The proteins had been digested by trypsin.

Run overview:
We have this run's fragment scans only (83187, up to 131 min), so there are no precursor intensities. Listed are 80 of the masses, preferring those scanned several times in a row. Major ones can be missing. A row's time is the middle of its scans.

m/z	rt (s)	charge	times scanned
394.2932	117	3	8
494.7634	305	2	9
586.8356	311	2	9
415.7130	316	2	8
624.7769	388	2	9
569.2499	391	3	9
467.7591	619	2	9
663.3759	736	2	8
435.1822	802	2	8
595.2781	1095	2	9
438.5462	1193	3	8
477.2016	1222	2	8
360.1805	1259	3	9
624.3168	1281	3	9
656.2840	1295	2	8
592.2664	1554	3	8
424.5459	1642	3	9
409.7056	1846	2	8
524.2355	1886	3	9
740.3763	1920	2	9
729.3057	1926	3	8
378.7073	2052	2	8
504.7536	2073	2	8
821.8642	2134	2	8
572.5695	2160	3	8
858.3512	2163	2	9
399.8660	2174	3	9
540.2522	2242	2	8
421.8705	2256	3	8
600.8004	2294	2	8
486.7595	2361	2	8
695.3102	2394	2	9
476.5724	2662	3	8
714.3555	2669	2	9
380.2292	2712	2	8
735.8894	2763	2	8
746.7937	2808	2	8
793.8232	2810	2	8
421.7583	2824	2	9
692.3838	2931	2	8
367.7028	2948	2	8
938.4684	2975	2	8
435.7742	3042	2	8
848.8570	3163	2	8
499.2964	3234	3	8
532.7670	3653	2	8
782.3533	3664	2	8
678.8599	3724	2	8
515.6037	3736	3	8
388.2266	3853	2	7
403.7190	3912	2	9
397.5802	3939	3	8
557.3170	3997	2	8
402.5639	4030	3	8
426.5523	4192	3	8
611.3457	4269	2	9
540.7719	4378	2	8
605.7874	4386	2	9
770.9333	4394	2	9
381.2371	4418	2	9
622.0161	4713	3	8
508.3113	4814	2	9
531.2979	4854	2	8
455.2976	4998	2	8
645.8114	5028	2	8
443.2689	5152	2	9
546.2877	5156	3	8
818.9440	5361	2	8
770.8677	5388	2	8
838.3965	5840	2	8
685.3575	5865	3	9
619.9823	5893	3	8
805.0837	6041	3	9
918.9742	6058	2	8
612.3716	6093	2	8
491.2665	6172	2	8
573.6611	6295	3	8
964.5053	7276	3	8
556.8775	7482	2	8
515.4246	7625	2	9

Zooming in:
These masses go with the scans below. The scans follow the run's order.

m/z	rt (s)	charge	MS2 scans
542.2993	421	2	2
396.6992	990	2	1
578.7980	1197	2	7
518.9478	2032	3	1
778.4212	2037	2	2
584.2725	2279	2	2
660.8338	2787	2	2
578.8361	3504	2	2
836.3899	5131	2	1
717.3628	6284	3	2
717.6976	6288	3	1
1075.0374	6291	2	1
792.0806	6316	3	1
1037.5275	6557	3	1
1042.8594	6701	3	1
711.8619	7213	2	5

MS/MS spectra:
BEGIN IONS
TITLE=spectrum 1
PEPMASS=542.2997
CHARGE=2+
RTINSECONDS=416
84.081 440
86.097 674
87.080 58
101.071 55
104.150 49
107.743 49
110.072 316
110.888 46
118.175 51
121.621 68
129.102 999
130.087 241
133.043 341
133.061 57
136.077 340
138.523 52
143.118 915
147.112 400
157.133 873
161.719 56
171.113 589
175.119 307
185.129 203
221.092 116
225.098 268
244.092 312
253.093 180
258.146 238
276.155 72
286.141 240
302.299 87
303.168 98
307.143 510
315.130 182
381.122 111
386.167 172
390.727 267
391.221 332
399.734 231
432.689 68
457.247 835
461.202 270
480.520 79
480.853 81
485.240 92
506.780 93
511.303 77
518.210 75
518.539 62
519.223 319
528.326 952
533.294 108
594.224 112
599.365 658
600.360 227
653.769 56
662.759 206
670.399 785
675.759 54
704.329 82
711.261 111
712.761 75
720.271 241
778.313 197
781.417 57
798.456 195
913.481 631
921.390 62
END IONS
Candidate sequences:
1. AVDQAAPQKR: firm, 99%
Peaks accounted for:
528.326	y4
143.118	a2
457.247	y8^2
670.399	y6
599.365	y5
913.481	y8
171.113	b2
84.081	imm. K-NH3
391.221	y7-NH3^2
244.092	int(DQ)
175.119	y1
286.141	b3
258.146	a3
399.734	y7^2
798.456	y7
315.130	int(DQA)
386.167	int(DQAA)
533.294	precursor-H2O^2
506.780	y9^2
485.240	b5
511.303	y4-NH3
101.071	imm. Q

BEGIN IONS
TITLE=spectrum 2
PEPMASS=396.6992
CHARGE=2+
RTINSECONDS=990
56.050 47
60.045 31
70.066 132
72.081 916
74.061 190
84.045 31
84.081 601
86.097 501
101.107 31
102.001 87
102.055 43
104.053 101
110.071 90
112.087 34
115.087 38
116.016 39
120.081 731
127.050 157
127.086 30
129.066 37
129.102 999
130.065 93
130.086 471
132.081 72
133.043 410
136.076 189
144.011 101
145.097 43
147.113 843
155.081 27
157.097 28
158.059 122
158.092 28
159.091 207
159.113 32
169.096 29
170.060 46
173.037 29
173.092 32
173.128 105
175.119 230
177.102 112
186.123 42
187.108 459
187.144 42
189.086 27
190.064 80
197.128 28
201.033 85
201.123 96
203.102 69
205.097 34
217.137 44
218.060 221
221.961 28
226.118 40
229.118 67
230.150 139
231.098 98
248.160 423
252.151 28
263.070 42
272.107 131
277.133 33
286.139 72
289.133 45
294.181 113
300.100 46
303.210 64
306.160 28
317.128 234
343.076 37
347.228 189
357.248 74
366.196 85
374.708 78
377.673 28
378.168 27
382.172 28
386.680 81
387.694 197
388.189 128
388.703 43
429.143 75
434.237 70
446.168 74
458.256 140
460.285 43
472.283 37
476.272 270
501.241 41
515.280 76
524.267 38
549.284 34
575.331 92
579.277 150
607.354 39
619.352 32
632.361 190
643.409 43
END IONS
Candidate sequences:
1. C[Carbamidomethyl]GVEVTK: firm, 99%
Peaks accounted for:
129.102	y1-H2O
72.081	imm. V
147.113	y1
84.081	imm. K-NH3
130.086	y1-NH3
248.160	y2
133.043	a1
476.272	y4
317.128	b3
218.060	b2
387.694	precursor-H2O^2
632.361	y6
74.061	imm. T
347.228	y3
458.256	y4-H2O
230.150	y2-H2O
388.189	precursor-NH3^2
575.331	y5
190.064	a2
446.168	b4
286.139	int(GVE)
289.133	a3
102.055	imm. E
101.107	imm. K
84.045	imm. E-H2O

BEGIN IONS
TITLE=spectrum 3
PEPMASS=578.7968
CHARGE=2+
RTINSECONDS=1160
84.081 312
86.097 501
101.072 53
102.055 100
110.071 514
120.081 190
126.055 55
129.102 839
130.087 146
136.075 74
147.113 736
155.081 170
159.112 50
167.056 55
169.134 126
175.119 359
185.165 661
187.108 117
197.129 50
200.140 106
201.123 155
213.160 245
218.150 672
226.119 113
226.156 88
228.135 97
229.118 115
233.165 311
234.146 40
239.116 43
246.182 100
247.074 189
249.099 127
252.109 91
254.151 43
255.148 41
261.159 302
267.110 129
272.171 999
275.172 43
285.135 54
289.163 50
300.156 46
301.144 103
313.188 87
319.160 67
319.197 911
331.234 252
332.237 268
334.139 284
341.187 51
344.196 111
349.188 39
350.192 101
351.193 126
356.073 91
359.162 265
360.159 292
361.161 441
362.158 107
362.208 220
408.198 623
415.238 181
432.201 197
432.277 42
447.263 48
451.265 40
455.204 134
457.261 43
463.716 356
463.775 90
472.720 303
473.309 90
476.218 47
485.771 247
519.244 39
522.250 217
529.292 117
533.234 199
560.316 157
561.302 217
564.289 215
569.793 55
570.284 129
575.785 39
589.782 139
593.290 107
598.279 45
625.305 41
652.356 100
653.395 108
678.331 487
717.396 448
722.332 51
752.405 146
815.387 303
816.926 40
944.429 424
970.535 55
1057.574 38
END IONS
Candidate sequences:
1. LVEHNFQNR: firm, 99%
Peaks accounted for:
185.165	a2
408.198	y6^2
110.071	imm. H
86.097	imm. L/I
678.331	y5
944.429	y7
175.119	y1
463.716	y7-H2O^2
815.387	y6
472.720	y7^2
213.160	b2
522.250	y8^2
564.289	y4
120.081	imm. F
570.284	precursor-NH3^2
102.055	imm. E
569.793	precursor-H2O^2
101.072	imm. Q
289.163	y2

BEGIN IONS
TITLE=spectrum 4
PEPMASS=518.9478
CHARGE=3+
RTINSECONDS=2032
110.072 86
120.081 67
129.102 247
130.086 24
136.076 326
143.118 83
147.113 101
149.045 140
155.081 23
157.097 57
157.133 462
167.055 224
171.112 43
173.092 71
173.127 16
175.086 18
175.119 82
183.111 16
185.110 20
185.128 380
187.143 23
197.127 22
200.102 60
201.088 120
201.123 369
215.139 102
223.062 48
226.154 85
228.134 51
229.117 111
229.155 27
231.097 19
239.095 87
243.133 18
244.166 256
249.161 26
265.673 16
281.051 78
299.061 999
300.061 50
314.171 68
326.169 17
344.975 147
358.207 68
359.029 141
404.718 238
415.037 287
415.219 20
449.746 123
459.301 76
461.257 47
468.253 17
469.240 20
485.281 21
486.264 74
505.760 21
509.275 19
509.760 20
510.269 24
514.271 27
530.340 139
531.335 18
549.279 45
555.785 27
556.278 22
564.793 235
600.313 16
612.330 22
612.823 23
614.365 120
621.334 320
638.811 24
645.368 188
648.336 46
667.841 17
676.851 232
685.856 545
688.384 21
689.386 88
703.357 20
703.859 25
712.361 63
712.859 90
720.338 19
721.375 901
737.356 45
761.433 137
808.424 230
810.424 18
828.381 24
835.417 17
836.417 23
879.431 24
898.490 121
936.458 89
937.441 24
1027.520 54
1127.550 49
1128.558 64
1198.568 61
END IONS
Candidate sequences:
1. IAELTEHFKQNPK: firm, 99%
Peaks accounted for:
721.375	y12^2
685.856	y11^2
157.133	a2
185.128	b2
621.334	y10^2
244.166	y2
129.102	y1-H2O
564.793	y9^2
676.851	y11-H2O^2
761.433	y6
449.746	y7^2
898.490	y7
201.088	int(AE)
614.365	y5
215.139	int(LT)
147.113	y1
712.859	y12-NH3^2
110.072	imm. H
226.154	y2-H2O
486.264	y4
173.092	int(AE-CO)
358.207	y3
314.171	b3
120.081	imm. F
712.361	y12-H2O^2
1027.520	y8
555.785	y9-H2O^2
514.271	y8^2
130.086	y1-NH3
187.143	int(LT-CO)
612.823	y10-NH3^2
556.278	y9-NH3^2
612.330	y10-H2O^2
197.127	int(LT-H2O)
505.760	y8-NH3^2
415.219	int(AELT)
469.240	y4-NH3
231.097	int(TE)
243.133	int(EL)
468.253	y4-H2O

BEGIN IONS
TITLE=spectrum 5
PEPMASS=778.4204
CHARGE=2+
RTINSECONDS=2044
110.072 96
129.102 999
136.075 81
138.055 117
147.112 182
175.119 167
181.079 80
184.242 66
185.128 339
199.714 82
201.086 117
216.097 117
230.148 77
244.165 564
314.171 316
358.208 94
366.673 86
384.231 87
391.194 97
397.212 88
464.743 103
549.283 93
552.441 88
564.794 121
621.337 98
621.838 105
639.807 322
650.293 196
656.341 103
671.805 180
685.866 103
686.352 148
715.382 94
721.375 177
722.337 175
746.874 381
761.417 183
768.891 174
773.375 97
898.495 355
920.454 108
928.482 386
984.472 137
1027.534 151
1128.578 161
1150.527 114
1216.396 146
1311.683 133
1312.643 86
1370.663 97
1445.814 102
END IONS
Candidate sequences:
1. IAELTEHFKQNPK with an M+1 precursor: firm, 99%
Peaks accounted for:
129.102	y1-H2O
244.165	y2
898.495	y7
185.128	b2
314.171	b3
761.417	y6
147.112	y1
721.375	y12^2
1128.578	y9
1027.534	y8
1311.683	b11
564.794	y9^2
621.838	y10^2 M+1
656.341	b11^2
685.866	y11^2
621.337	y10^2
110.072	imm. H
358.208	y3

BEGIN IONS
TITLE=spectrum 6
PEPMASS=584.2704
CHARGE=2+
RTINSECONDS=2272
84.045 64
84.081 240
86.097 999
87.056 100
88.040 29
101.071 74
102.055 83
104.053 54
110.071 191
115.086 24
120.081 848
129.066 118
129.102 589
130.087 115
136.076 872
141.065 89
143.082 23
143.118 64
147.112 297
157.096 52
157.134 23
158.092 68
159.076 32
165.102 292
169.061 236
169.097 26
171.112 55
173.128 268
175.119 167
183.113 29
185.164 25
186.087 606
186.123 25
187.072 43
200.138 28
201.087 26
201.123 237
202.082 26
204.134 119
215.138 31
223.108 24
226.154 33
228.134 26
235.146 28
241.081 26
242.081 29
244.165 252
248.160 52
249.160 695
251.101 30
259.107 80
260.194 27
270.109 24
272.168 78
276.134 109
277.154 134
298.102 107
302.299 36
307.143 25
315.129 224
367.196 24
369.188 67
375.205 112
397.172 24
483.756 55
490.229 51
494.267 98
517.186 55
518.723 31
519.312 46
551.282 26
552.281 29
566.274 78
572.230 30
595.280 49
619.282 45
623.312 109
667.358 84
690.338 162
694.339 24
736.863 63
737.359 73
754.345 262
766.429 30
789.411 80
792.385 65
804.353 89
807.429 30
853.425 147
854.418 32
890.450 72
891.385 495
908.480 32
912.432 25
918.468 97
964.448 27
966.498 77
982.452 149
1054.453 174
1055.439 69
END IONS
Candidate sequences:
1. GQEVMESM[Oxidation]LK: firm, 98%
Peaks accounted for:
86.097	imm. L/I
186.087	b2
129.102	y1-H2O
147.112	y1
754.345	y6
84.081	imm. K-NH3
169.061	b2-NH3
315.129	b3
982.452	y8
853.425	y7
130.087	y1-NH3
623.312	y5
298.102	b3-NH3
494.267	y4
102.055	imm. E
789.411	y7-CH4SO
101.071	imm. Q
158.092	a2
84.045	imm. E-H2O
104.053	imm. M
260.194	y2
964.448	y8-H2O
397.172	b4-NH3
Looks chimeric with: FQGGANAGHTIVNNYGK/3 at m/z 583.29, with y2 204.134, b2 276.134, y3 367.196, y5 595.280, y7 807.429, y8 908.480

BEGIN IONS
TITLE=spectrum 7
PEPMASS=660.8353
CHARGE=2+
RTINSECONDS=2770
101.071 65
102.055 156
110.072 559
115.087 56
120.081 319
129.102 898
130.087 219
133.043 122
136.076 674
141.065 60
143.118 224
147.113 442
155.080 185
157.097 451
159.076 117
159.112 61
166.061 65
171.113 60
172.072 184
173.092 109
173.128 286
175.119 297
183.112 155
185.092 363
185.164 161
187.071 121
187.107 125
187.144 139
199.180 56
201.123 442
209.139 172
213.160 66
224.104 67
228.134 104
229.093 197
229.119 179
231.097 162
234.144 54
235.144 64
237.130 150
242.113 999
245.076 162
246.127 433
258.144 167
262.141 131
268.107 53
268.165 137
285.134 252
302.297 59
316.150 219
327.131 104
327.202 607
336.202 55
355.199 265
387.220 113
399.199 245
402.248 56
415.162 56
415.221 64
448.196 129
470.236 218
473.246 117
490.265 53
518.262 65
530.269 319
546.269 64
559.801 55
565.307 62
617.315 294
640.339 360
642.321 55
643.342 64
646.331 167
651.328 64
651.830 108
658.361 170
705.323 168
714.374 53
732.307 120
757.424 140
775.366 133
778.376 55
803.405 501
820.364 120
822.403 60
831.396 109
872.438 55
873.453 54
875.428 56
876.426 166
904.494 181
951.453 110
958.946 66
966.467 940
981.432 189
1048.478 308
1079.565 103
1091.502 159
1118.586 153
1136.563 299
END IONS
Candidate sequences:
1. SPGIYYGIAHDK: firm, 99%
Peaks accounted for:
242.113	b3
966.467	y8
129.102	y1-H2O
136.076	imm. Y
327.202	a4
110.072	imm. H
803.405	y7
157.097	a2
147.113	y1
185.092	b2
640.339	y6
530.269	b10^2
1136.563	y10
617.315	y11^2
355.199	b4
399.199	y3
130.087	y1-NH3
470.236	y4
268.165	int(PGI)
262.141	y2
651.830	precursor-H2O^2
1079.565	y9
224.104	b3-H2O
518.262	b5
565.307	y5-H2O
490.265	a5

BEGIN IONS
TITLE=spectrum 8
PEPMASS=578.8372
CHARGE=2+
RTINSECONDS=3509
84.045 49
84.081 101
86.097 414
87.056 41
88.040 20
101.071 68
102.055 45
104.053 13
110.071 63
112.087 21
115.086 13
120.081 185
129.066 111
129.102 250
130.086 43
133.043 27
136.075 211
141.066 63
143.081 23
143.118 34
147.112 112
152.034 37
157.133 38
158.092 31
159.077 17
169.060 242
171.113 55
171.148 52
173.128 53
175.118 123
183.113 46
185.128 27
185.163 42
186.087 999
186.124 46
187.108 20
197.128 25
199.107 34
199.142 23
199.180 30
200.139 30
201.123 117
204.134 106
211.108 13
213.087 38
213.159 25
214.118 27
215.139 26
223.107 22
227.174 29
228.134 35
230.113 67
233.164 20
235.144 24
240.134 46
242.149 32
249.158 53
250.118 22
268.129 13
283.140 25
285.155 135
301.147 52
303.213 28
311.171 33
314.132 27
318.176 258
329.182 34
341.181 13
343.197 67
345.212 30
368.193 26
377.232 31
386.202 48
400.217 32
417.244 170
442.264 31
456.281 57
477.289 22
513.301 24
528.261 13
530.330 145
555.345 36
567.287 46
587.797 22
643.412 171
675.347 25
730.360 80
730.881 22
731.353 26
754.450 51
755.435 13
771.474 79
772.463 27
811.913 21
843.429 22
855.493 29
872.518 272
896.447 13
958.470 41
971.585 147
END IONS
Candidate sequences:
1. GQVTQLLVNGK: firm, 99%
Peaks accounted for:
186.087	b2
86.097	imm. L/I
872.518	y8
318.176	y3
129.102	y1-H2O
169.060	b2-NH3
643.412	y6
417.244	y4
971.585	y9
530.330	y5
285.155	b3
201.123	int(VT)
147.112	y1
204.134	y2
84.081	imm. K-NH3
771.474	y7
101.071	imm. Q
230.113	int(TQ)
343.197	int(TQL)
456.281	int(TQLL)
173.128	int(VT-CO)
301.147	y3-NH3
754.450	y7-NH3
84.045	imm. Q-NH3
386.202	b4
183.113	int(VT-H2O)
186.124	y2-H2O
130.086	y1-NH3
185.163	int(LV-CO)
87.056	imm. N
228.134	int(QV)
329.182	int(QVT)
311.171	int(QVT-H2O)
242.149	int(QL)
400.217	y4-NH3
158.092	a2
442.264	int(VTQL)
199.180	int(LL-CO)
200.139	int(QV-CO)
855.493	y8-NH3
227.174	int(LL)
214.118	int(VN)
368.193	b4-H2O
213.159	int(LV)
513.301	y5-NH3
477.289	y9-H2O^2
187.108	y2-NH3
268.129	b3-NH3

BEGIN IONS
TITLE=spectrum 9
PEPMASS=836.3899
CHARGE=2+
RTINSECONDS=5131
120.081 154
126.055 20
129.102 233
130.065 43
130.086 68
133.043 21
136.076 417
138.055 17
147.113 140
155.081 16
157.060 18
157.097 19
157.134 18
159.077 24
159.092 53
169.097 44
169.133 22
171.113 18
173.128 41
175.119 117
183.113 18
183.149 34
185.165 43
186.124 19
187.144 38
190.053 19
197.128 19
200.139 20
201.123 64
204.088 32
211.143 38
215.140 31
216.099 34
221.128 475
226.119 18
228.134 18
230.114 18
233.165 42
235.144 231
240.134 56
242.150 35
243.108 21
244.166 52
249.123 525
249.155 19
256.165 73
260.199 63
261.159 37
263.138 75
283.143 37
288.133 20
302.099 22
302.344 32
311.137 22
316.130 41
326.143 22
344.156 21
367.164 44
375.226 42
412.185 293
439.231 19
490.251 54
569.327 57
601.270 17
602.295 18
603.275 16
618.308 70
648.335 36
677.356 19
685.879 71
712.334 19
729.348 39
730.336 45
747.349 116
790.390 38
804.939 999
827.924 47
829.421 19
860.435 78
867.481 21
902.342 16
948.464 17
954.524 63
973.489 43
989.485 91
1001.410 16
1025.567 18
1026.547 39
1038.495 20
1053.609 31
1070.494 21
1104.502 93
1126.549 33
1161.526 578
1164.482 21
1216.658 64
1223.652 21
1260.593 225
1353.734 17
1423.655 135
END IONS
Candidate sequences:
1. TFYVGDEIEQDDIK: firm, 99%
Peaks accounted for:
1161.526	y10
249.123	b2
221.128	a2
136.076	imm. Y
412.185	b3
129.102	y1-H2O
235.144	int(YV-CO)
1260.593	y11
120.081	imm. F
147.113	y1
1423.655	y12
747.349	y6
1104.502	y9
989.485	y8
860.435	y7
263.138	int(YV)
618.308	y5
130.086	y1-NH3
260.199	y2
490.251	y4
375.226	y3
729.348	y6-H2O
283.143	int(FY-CO)
311.137	int(FY)
302.099	int(GDE)
157.097	int(VG)
712.334	y12^2

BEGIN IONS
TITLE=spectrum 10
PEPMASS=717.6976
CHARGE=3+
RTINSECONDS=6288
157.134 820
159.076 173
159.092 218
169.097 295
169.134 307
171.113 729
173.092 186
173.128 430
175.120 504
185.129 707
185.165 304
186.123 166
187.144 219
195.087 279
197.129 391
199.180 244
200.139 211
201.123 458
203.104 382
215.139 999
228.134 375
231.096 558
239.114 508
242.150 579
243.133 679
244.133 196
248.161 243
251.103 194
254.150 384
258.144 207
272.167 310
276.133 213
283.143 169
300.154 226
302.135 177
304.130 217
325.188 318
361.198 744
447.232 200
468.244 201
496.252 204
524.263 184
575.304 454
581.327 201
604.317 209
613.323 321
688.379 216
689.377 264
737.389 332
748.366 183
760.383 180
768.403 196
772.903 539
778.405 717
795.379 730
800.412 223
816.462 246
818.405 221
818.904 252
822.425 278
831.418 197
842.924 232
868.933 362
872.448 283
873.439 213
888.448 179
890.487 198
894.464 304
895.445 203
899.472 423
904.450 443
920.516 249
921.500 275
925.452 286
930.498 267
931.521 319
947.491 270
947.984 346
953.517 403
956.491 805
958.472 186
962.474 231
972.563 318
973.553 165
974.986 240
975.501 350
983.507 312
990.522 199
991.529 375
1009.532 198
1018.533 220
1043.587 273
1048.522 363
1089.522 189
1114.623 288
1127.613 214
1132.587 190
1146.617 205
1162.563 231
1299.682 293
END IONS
Candidate sequences:
1. TEAPTLFQVNGPVGYQNWK with an M+2 precursor: good, 90%
Peaks accounted for:
795.379	y6
231.096	b2
575.304	y4
203.104	a2
1048.522	y9
613.323	b6
894.464	y7
1162.563	y10
159.092	imm. W
496.252	y8^2
447.232	y3
760.383	b7
888.448	b8
302.135	b3

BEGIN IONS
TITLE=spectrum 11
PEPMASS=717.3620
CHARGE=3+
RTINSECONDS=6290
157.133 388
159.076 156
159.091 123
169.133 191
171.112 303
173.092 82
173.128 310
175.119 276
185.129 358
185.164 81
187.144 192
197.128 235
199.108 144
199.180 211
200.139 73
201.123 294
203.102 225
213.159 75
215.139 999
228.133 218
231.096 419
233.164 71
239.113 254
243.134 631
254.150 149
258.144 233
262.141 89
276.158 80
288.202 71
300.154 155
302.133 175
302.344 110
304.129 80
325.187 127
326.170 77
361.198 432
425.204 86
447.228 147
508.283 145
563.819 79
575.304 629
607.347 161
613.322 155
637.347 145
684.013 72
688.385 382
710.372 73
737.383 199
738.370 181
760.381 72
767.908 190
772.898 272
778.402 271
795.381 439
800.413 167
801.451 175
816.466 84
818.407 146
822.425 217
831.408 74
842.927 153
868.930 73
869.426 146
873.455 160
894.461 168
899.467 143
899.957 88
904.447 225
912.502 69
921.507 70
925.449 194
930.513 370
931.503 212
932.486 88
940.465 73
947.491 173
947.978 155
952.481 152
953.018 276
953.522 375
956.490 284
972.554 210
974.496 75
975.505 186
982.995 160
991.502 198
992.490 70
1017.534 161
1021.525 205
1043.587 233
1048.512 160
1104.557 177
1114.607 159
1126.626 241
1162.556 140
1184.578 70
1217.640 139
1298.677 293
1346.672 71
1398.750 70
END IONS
Candidate sequences:
1. TEAPTLFQVNGPVGYQNWK with an M+1 precursor: good, 95%
Peaks accounted for:
575.304	y4
795.381	y6
231.096	b2
203.102	a2
991.502	y8
738.370	y5
302.133	b3
894.461	y7
1048.512	y9
613.322	b6
447.228	y3
1162.556	y10
159.091	imm. W
760.381	b7

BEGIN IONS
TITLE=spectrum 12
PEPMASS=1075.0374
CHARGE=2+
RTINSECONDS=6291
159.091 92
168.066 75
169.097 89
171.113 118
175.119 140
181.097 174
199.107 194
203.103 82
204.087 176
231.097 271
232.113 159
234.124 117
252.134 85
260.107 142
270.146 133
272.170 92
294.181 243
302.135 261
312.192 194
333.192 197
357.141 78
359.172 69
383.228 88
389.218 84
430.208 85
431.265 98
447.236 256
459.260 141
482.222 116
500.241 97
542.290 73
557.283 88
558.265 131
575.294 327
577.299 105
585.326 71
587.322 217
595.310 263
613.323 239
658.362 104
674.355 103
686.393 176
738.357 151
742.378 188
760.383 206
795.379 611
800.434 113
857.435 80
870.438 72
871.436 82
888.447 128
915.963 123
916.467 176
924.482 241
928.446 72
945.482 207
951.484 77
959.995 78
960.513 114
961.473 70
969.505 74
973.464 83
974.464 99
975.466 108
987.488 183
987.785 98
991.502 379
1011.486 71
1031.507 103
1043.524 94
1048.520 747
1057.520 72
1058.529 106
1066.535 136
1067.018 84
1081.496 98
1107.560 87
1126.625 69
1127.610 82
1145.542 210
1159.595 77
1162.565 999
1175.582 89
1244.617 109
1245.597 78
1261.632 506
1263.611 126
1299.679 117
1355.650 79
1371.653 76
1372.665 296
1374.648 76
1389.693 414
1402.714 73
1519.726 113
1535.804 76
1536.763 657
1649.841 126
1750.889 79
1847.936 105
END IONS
Candidate sequences:
1. TEAPTLFQVNGPVGYQNWK: firm, 99%
Peaks accounted for:
1162.565	y10
1048.520	y9
1536.763	y13
795.379	y6
1261.632	y11
1389.693	y12
991.502	y8
575.294	y4
1372.665	y12-NH3
231.097	b2
595.310	b6-H2O
302.135	b3
447.236	y3
294.181	int(PTL-H2O)
924.482	y16^2
613.323	b6
587.322	int(PTLFQ)
1145.542	y10-NH3
760.383	b7
333.192	y2
312.192	int(PTL)
199.107	int(PT)
742.378	b7-H2O
916.467	y16-NH3^2 M+1
181.097	int(PT-H2O)
738.357	y5
459.260	int(PTLF)
1066.535	precursor-NH3^2
270.146	int(APT)
558.265	y4-NH3
888.447	b8
1649.841	y14
915.963	y16-NH3^2
171.113	int(PT-CO)
482.222	b5-H2O
1519.726	y13-NH3
1244.617	y11-NH3
975.466	y8-NH3 M+1
1847.936	y16
974.464	y8-NH3
500.241	b5
159.091	imm. W
169.097	int(AP)
557.283	y4-H2O
383.228	int(APTL)
252.134	int(APT-H2O)
430.208	y3-NH3
389.218	int(LFQ)
203.103	a2
1750.889	y15
959.995	y17^2
951.484	y17-NH3^2
969.505	b9-H2O
870.438	b8-H2O
585.326	a6

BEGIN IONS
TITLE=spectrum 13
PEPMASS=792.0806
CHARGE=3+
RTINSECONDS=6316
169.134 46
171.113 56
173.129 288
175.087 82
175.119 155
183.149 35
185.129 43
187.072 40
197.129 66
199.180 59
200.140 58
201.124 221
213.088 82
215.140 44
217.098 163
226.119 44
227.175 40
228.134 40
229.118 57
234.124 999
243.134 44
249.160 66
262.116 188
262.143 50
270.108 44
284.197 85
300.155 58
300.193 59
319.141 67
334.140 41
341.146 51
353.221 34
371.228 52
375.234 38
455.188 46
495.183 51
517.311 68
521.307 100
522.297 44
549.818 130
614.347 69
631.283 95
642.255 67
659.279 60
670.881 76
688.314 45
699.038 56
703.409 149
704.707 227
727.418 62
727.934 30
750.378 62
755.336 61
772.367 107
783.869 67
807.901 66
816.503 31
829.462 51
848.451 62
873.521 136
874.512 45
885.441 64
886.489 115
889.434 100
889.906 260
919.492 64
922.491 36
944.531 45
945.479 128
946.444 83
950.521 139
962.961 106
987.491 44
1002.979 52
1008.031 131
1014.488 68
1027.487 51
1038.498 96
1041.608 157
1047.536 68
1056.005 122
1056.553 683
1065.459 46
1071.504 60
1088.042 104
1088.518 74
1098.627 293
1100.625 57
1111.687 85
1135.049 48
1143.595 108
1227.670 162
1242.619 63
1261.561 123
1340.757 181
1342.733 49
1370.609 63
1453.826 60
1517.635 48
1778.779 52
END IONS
Candidate sequences: unknown

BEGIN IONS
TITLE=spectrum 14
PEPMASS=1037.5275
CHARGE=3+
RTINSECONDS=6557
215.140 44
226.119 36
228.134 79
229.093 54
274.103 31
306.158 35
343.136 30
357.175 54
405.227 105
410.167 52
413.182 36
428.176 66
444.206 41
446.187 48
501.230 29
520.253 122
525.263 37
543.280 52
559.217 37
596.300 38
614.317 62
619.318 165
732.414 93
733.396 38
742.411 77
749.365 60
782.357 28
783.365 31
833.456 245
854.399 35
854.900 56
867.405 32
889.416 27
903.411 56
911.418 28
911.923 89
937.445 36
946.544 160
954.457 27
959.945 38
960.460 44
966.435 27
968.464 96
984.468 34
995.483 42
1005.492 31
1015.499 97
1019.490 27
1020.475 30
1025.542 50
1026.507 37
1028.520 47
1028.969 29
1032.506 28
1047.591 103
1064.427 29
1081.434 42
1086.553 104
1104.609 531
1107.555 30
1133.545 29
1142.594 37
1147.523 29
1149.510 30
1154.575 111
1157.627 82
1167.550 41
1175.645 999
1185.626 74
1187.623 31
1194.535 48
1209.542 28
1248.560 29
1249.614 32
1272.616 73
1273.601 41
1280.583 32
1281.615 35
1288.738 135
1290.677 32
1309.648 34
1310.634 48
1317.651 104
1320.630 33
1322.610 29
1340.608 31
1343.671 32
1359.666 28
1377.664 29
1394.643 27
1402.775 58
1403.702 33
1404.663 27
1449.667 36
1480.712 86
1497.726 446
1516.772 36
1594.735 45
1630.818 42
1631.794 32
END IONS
Candidate sequences:
1. AVGESVAKPWEYYNNNIAGTLTLVDVMR: firm, 99%
Peaks accounted for:
1175.645	y11
1104.609	y10
833.456	y7
619.318	y5
946.544	y8
1288.738	y12
520.253	y4
1154.575	b11
405.227	y3
1317.651	b12
1047.591	y9
968.464	b17^2
732.414	y6
911.923	b16^2
1480.712	b13
1157.627	y11-H2O
228.134	b3
742.411	b8
614.317	b7
1402.775	y13
854.900	b15^2
903.411	b16-NH3^2
357.175	b4
229.093	int(NN)
543.280	b6
1025.542	b10
1594.735	b14
215.140	int(TL)
995.483	b18-NH3^2
444.206	b5
959.945	b17-NH3^2
596.300	b7-H2O
525.263	b6-H2O
413.182	int(PWE)
306.158	y2
274.103	int(GES)
343.136	int(NNN)
1032.506	b19^2

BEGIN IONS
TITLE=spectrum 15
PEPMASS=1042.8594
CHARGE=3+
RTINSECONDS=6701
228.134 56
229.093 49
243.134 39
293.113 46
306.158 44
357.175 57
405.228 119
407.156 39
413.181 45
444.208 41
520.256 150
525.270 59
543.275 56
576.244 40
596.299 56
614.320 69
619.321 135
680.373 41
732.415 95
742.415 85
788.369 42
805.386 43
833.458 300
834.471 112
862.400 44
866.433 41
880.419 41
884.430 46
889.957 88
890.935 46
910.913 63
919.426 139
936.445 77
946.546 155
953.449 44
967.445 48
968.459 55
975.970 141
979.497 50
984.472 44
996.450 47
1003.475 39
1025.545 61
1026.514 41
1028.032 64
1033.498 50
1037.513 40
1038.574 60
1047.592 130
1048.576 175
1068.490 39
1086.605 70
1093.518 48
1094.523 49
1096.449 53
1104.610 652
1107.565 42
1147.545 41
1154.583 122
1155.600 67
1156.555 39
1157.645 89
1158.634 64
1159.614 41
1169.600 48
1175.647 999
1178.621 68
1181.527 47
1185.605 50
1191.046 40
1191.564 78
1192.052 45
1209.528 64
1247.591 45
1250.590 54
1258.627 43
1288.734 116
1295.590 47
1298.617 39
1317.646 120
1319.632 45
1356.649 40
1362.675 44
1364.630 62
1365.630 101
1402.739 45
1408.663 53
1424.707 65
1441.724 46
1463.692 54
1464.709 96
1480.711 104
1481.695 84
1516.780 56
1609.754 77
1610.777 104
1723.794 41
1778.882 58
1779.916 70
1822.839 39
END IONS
Candidate sequences:
1. AVGESVAKPWEYYENNIAGTLTLVDVMR with an M+1 precursor: good, 90%
Peaks accounted for:
1175.647	y11
1104.610	y10
833.458	y7
946.546	y8
520.256	y4
975.970	b17^2
919.426	b16^2
619.321	y5
1047.592	y9
1154.583	b11
1317.646	b12
405.228	y3
1288.734	y12
1480.711	b13
732.415	y6
1157.645	y11-H2O
742.415	b8
1609.754	b14
1086.605	y10-H2O
614.320	b7
1158.634	y11-NH3
910.913	b16-NH3^2
1025.545	b10
525.270	b6-H2O
357.175	b4
228.134	b3
543.275	b6
596.299	b7-H2O
1463.692	b13-NH3
229.093	int(NN)
967.445	b17-NH3^2
293.113	int(EY)
413.181	int(PWE)
862.400	b15^2
306.158	y2
805.386	b14^2
444.208	b5
1723.794	b15
576.244	int(PWEY)
407.156	int(YEN)

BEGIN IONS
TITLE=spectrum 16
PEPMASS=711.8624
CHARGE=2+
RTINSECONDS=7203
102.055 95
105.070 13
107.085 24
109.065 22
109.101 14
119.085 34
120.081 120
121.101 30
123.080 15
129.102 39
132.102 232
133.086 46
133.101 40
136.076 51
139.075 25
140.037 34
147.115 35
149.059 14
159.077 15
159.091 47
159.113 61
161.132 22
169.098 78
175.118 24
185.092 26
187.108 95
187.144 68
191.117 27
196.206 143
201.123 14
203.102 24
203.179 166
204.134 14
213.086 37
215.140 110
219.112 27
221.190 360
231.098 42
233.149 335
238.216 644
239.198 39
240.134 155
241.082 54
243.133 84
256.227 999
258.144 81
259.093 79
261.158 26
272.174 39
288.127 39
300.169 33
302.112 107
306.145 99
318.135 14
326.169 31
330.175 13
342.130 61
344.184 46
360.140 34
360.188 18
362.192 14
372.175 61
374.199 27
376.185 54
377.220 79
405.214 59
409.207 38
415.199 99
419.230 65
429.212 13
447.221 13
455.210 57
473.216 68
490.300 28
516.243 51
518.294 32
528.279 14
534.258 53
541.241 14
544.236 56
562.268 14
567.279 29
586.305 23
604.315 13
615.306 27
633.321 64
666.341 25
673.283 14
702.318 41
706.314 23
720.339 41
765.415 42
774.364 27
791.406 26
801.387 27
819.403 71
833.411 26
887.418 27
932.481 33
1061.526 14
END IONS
Candidate sequences:
1. VSAFIDWIEETI: firm, 99%
Peaks accounted for:
233.149	y2
132.102	y1
240.134	b3-H2O
120.081	imm. F
215.140	y2-H2O
306.145	int(SAF)
415.199	int(IDW)
102.055	imm. E
187.108	b2
258.144	b3
377.220	a4
169.098	b2-H2O
819.403	b7
473.216	y4-H2O
419.230	int(SAFI)
633.321	b6
159.113	a2
372.175	int(IEE)
342.130	int(EET-H2O)
405.214	b4
544.236	int(DWIE)
376.185	int(FID)
159.091	imm. W
344.184	y3-H2O
360.140	int(EET)
932.481	b8
518.294	b5
490.300	a5
887.418	y7-H2O
801.387	b7-H2O
615.306	b6-H2O
791.406	a7
586.305	y5-H2O
562.268	int(FIDW)
1061.526	b9
528.279	int(IDWI)
362.192	y3
429.212	int(WIE)
604.315	y5
447.221	int(AFID)

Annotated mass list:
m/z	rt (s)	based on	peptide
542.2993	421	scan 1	AVDQAAPQKR
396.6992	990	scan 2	C[Carbamidomethyl]GVEVTK
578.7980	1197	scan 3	LVEHNFQNR
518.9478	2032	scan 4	IAELTEHFKQNPK
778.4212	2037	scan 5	IAELTEHFKQNPK with an M+1 precursor
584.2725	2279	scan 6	GQEVMESM[Oxidation]LK
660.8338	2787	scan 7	SPGIYYGIAHDK
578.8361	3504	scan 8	GQVTQLLVNGK
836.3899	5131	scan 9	TFYVGDEIEQDDIK
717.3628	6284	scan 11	TEAPTLFQVNGPVGYQNWK with an M+1 precursor
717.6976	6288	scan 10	TEAPTLFQVNGPVGYQNWK with an M+2 precursor
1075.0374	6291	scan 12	TEAPTLFQVNGPVGYQNWK
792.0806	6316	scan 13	unlabelled
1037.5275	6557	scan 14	AVGESVAKPWEYYNNNIAGTLTLVDVMR
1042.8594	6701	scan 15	AVGESVAKPWEYYENNIAGTLTLVDVMR with an M+1 precursor
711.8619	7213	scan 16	VSAFIDWIEETI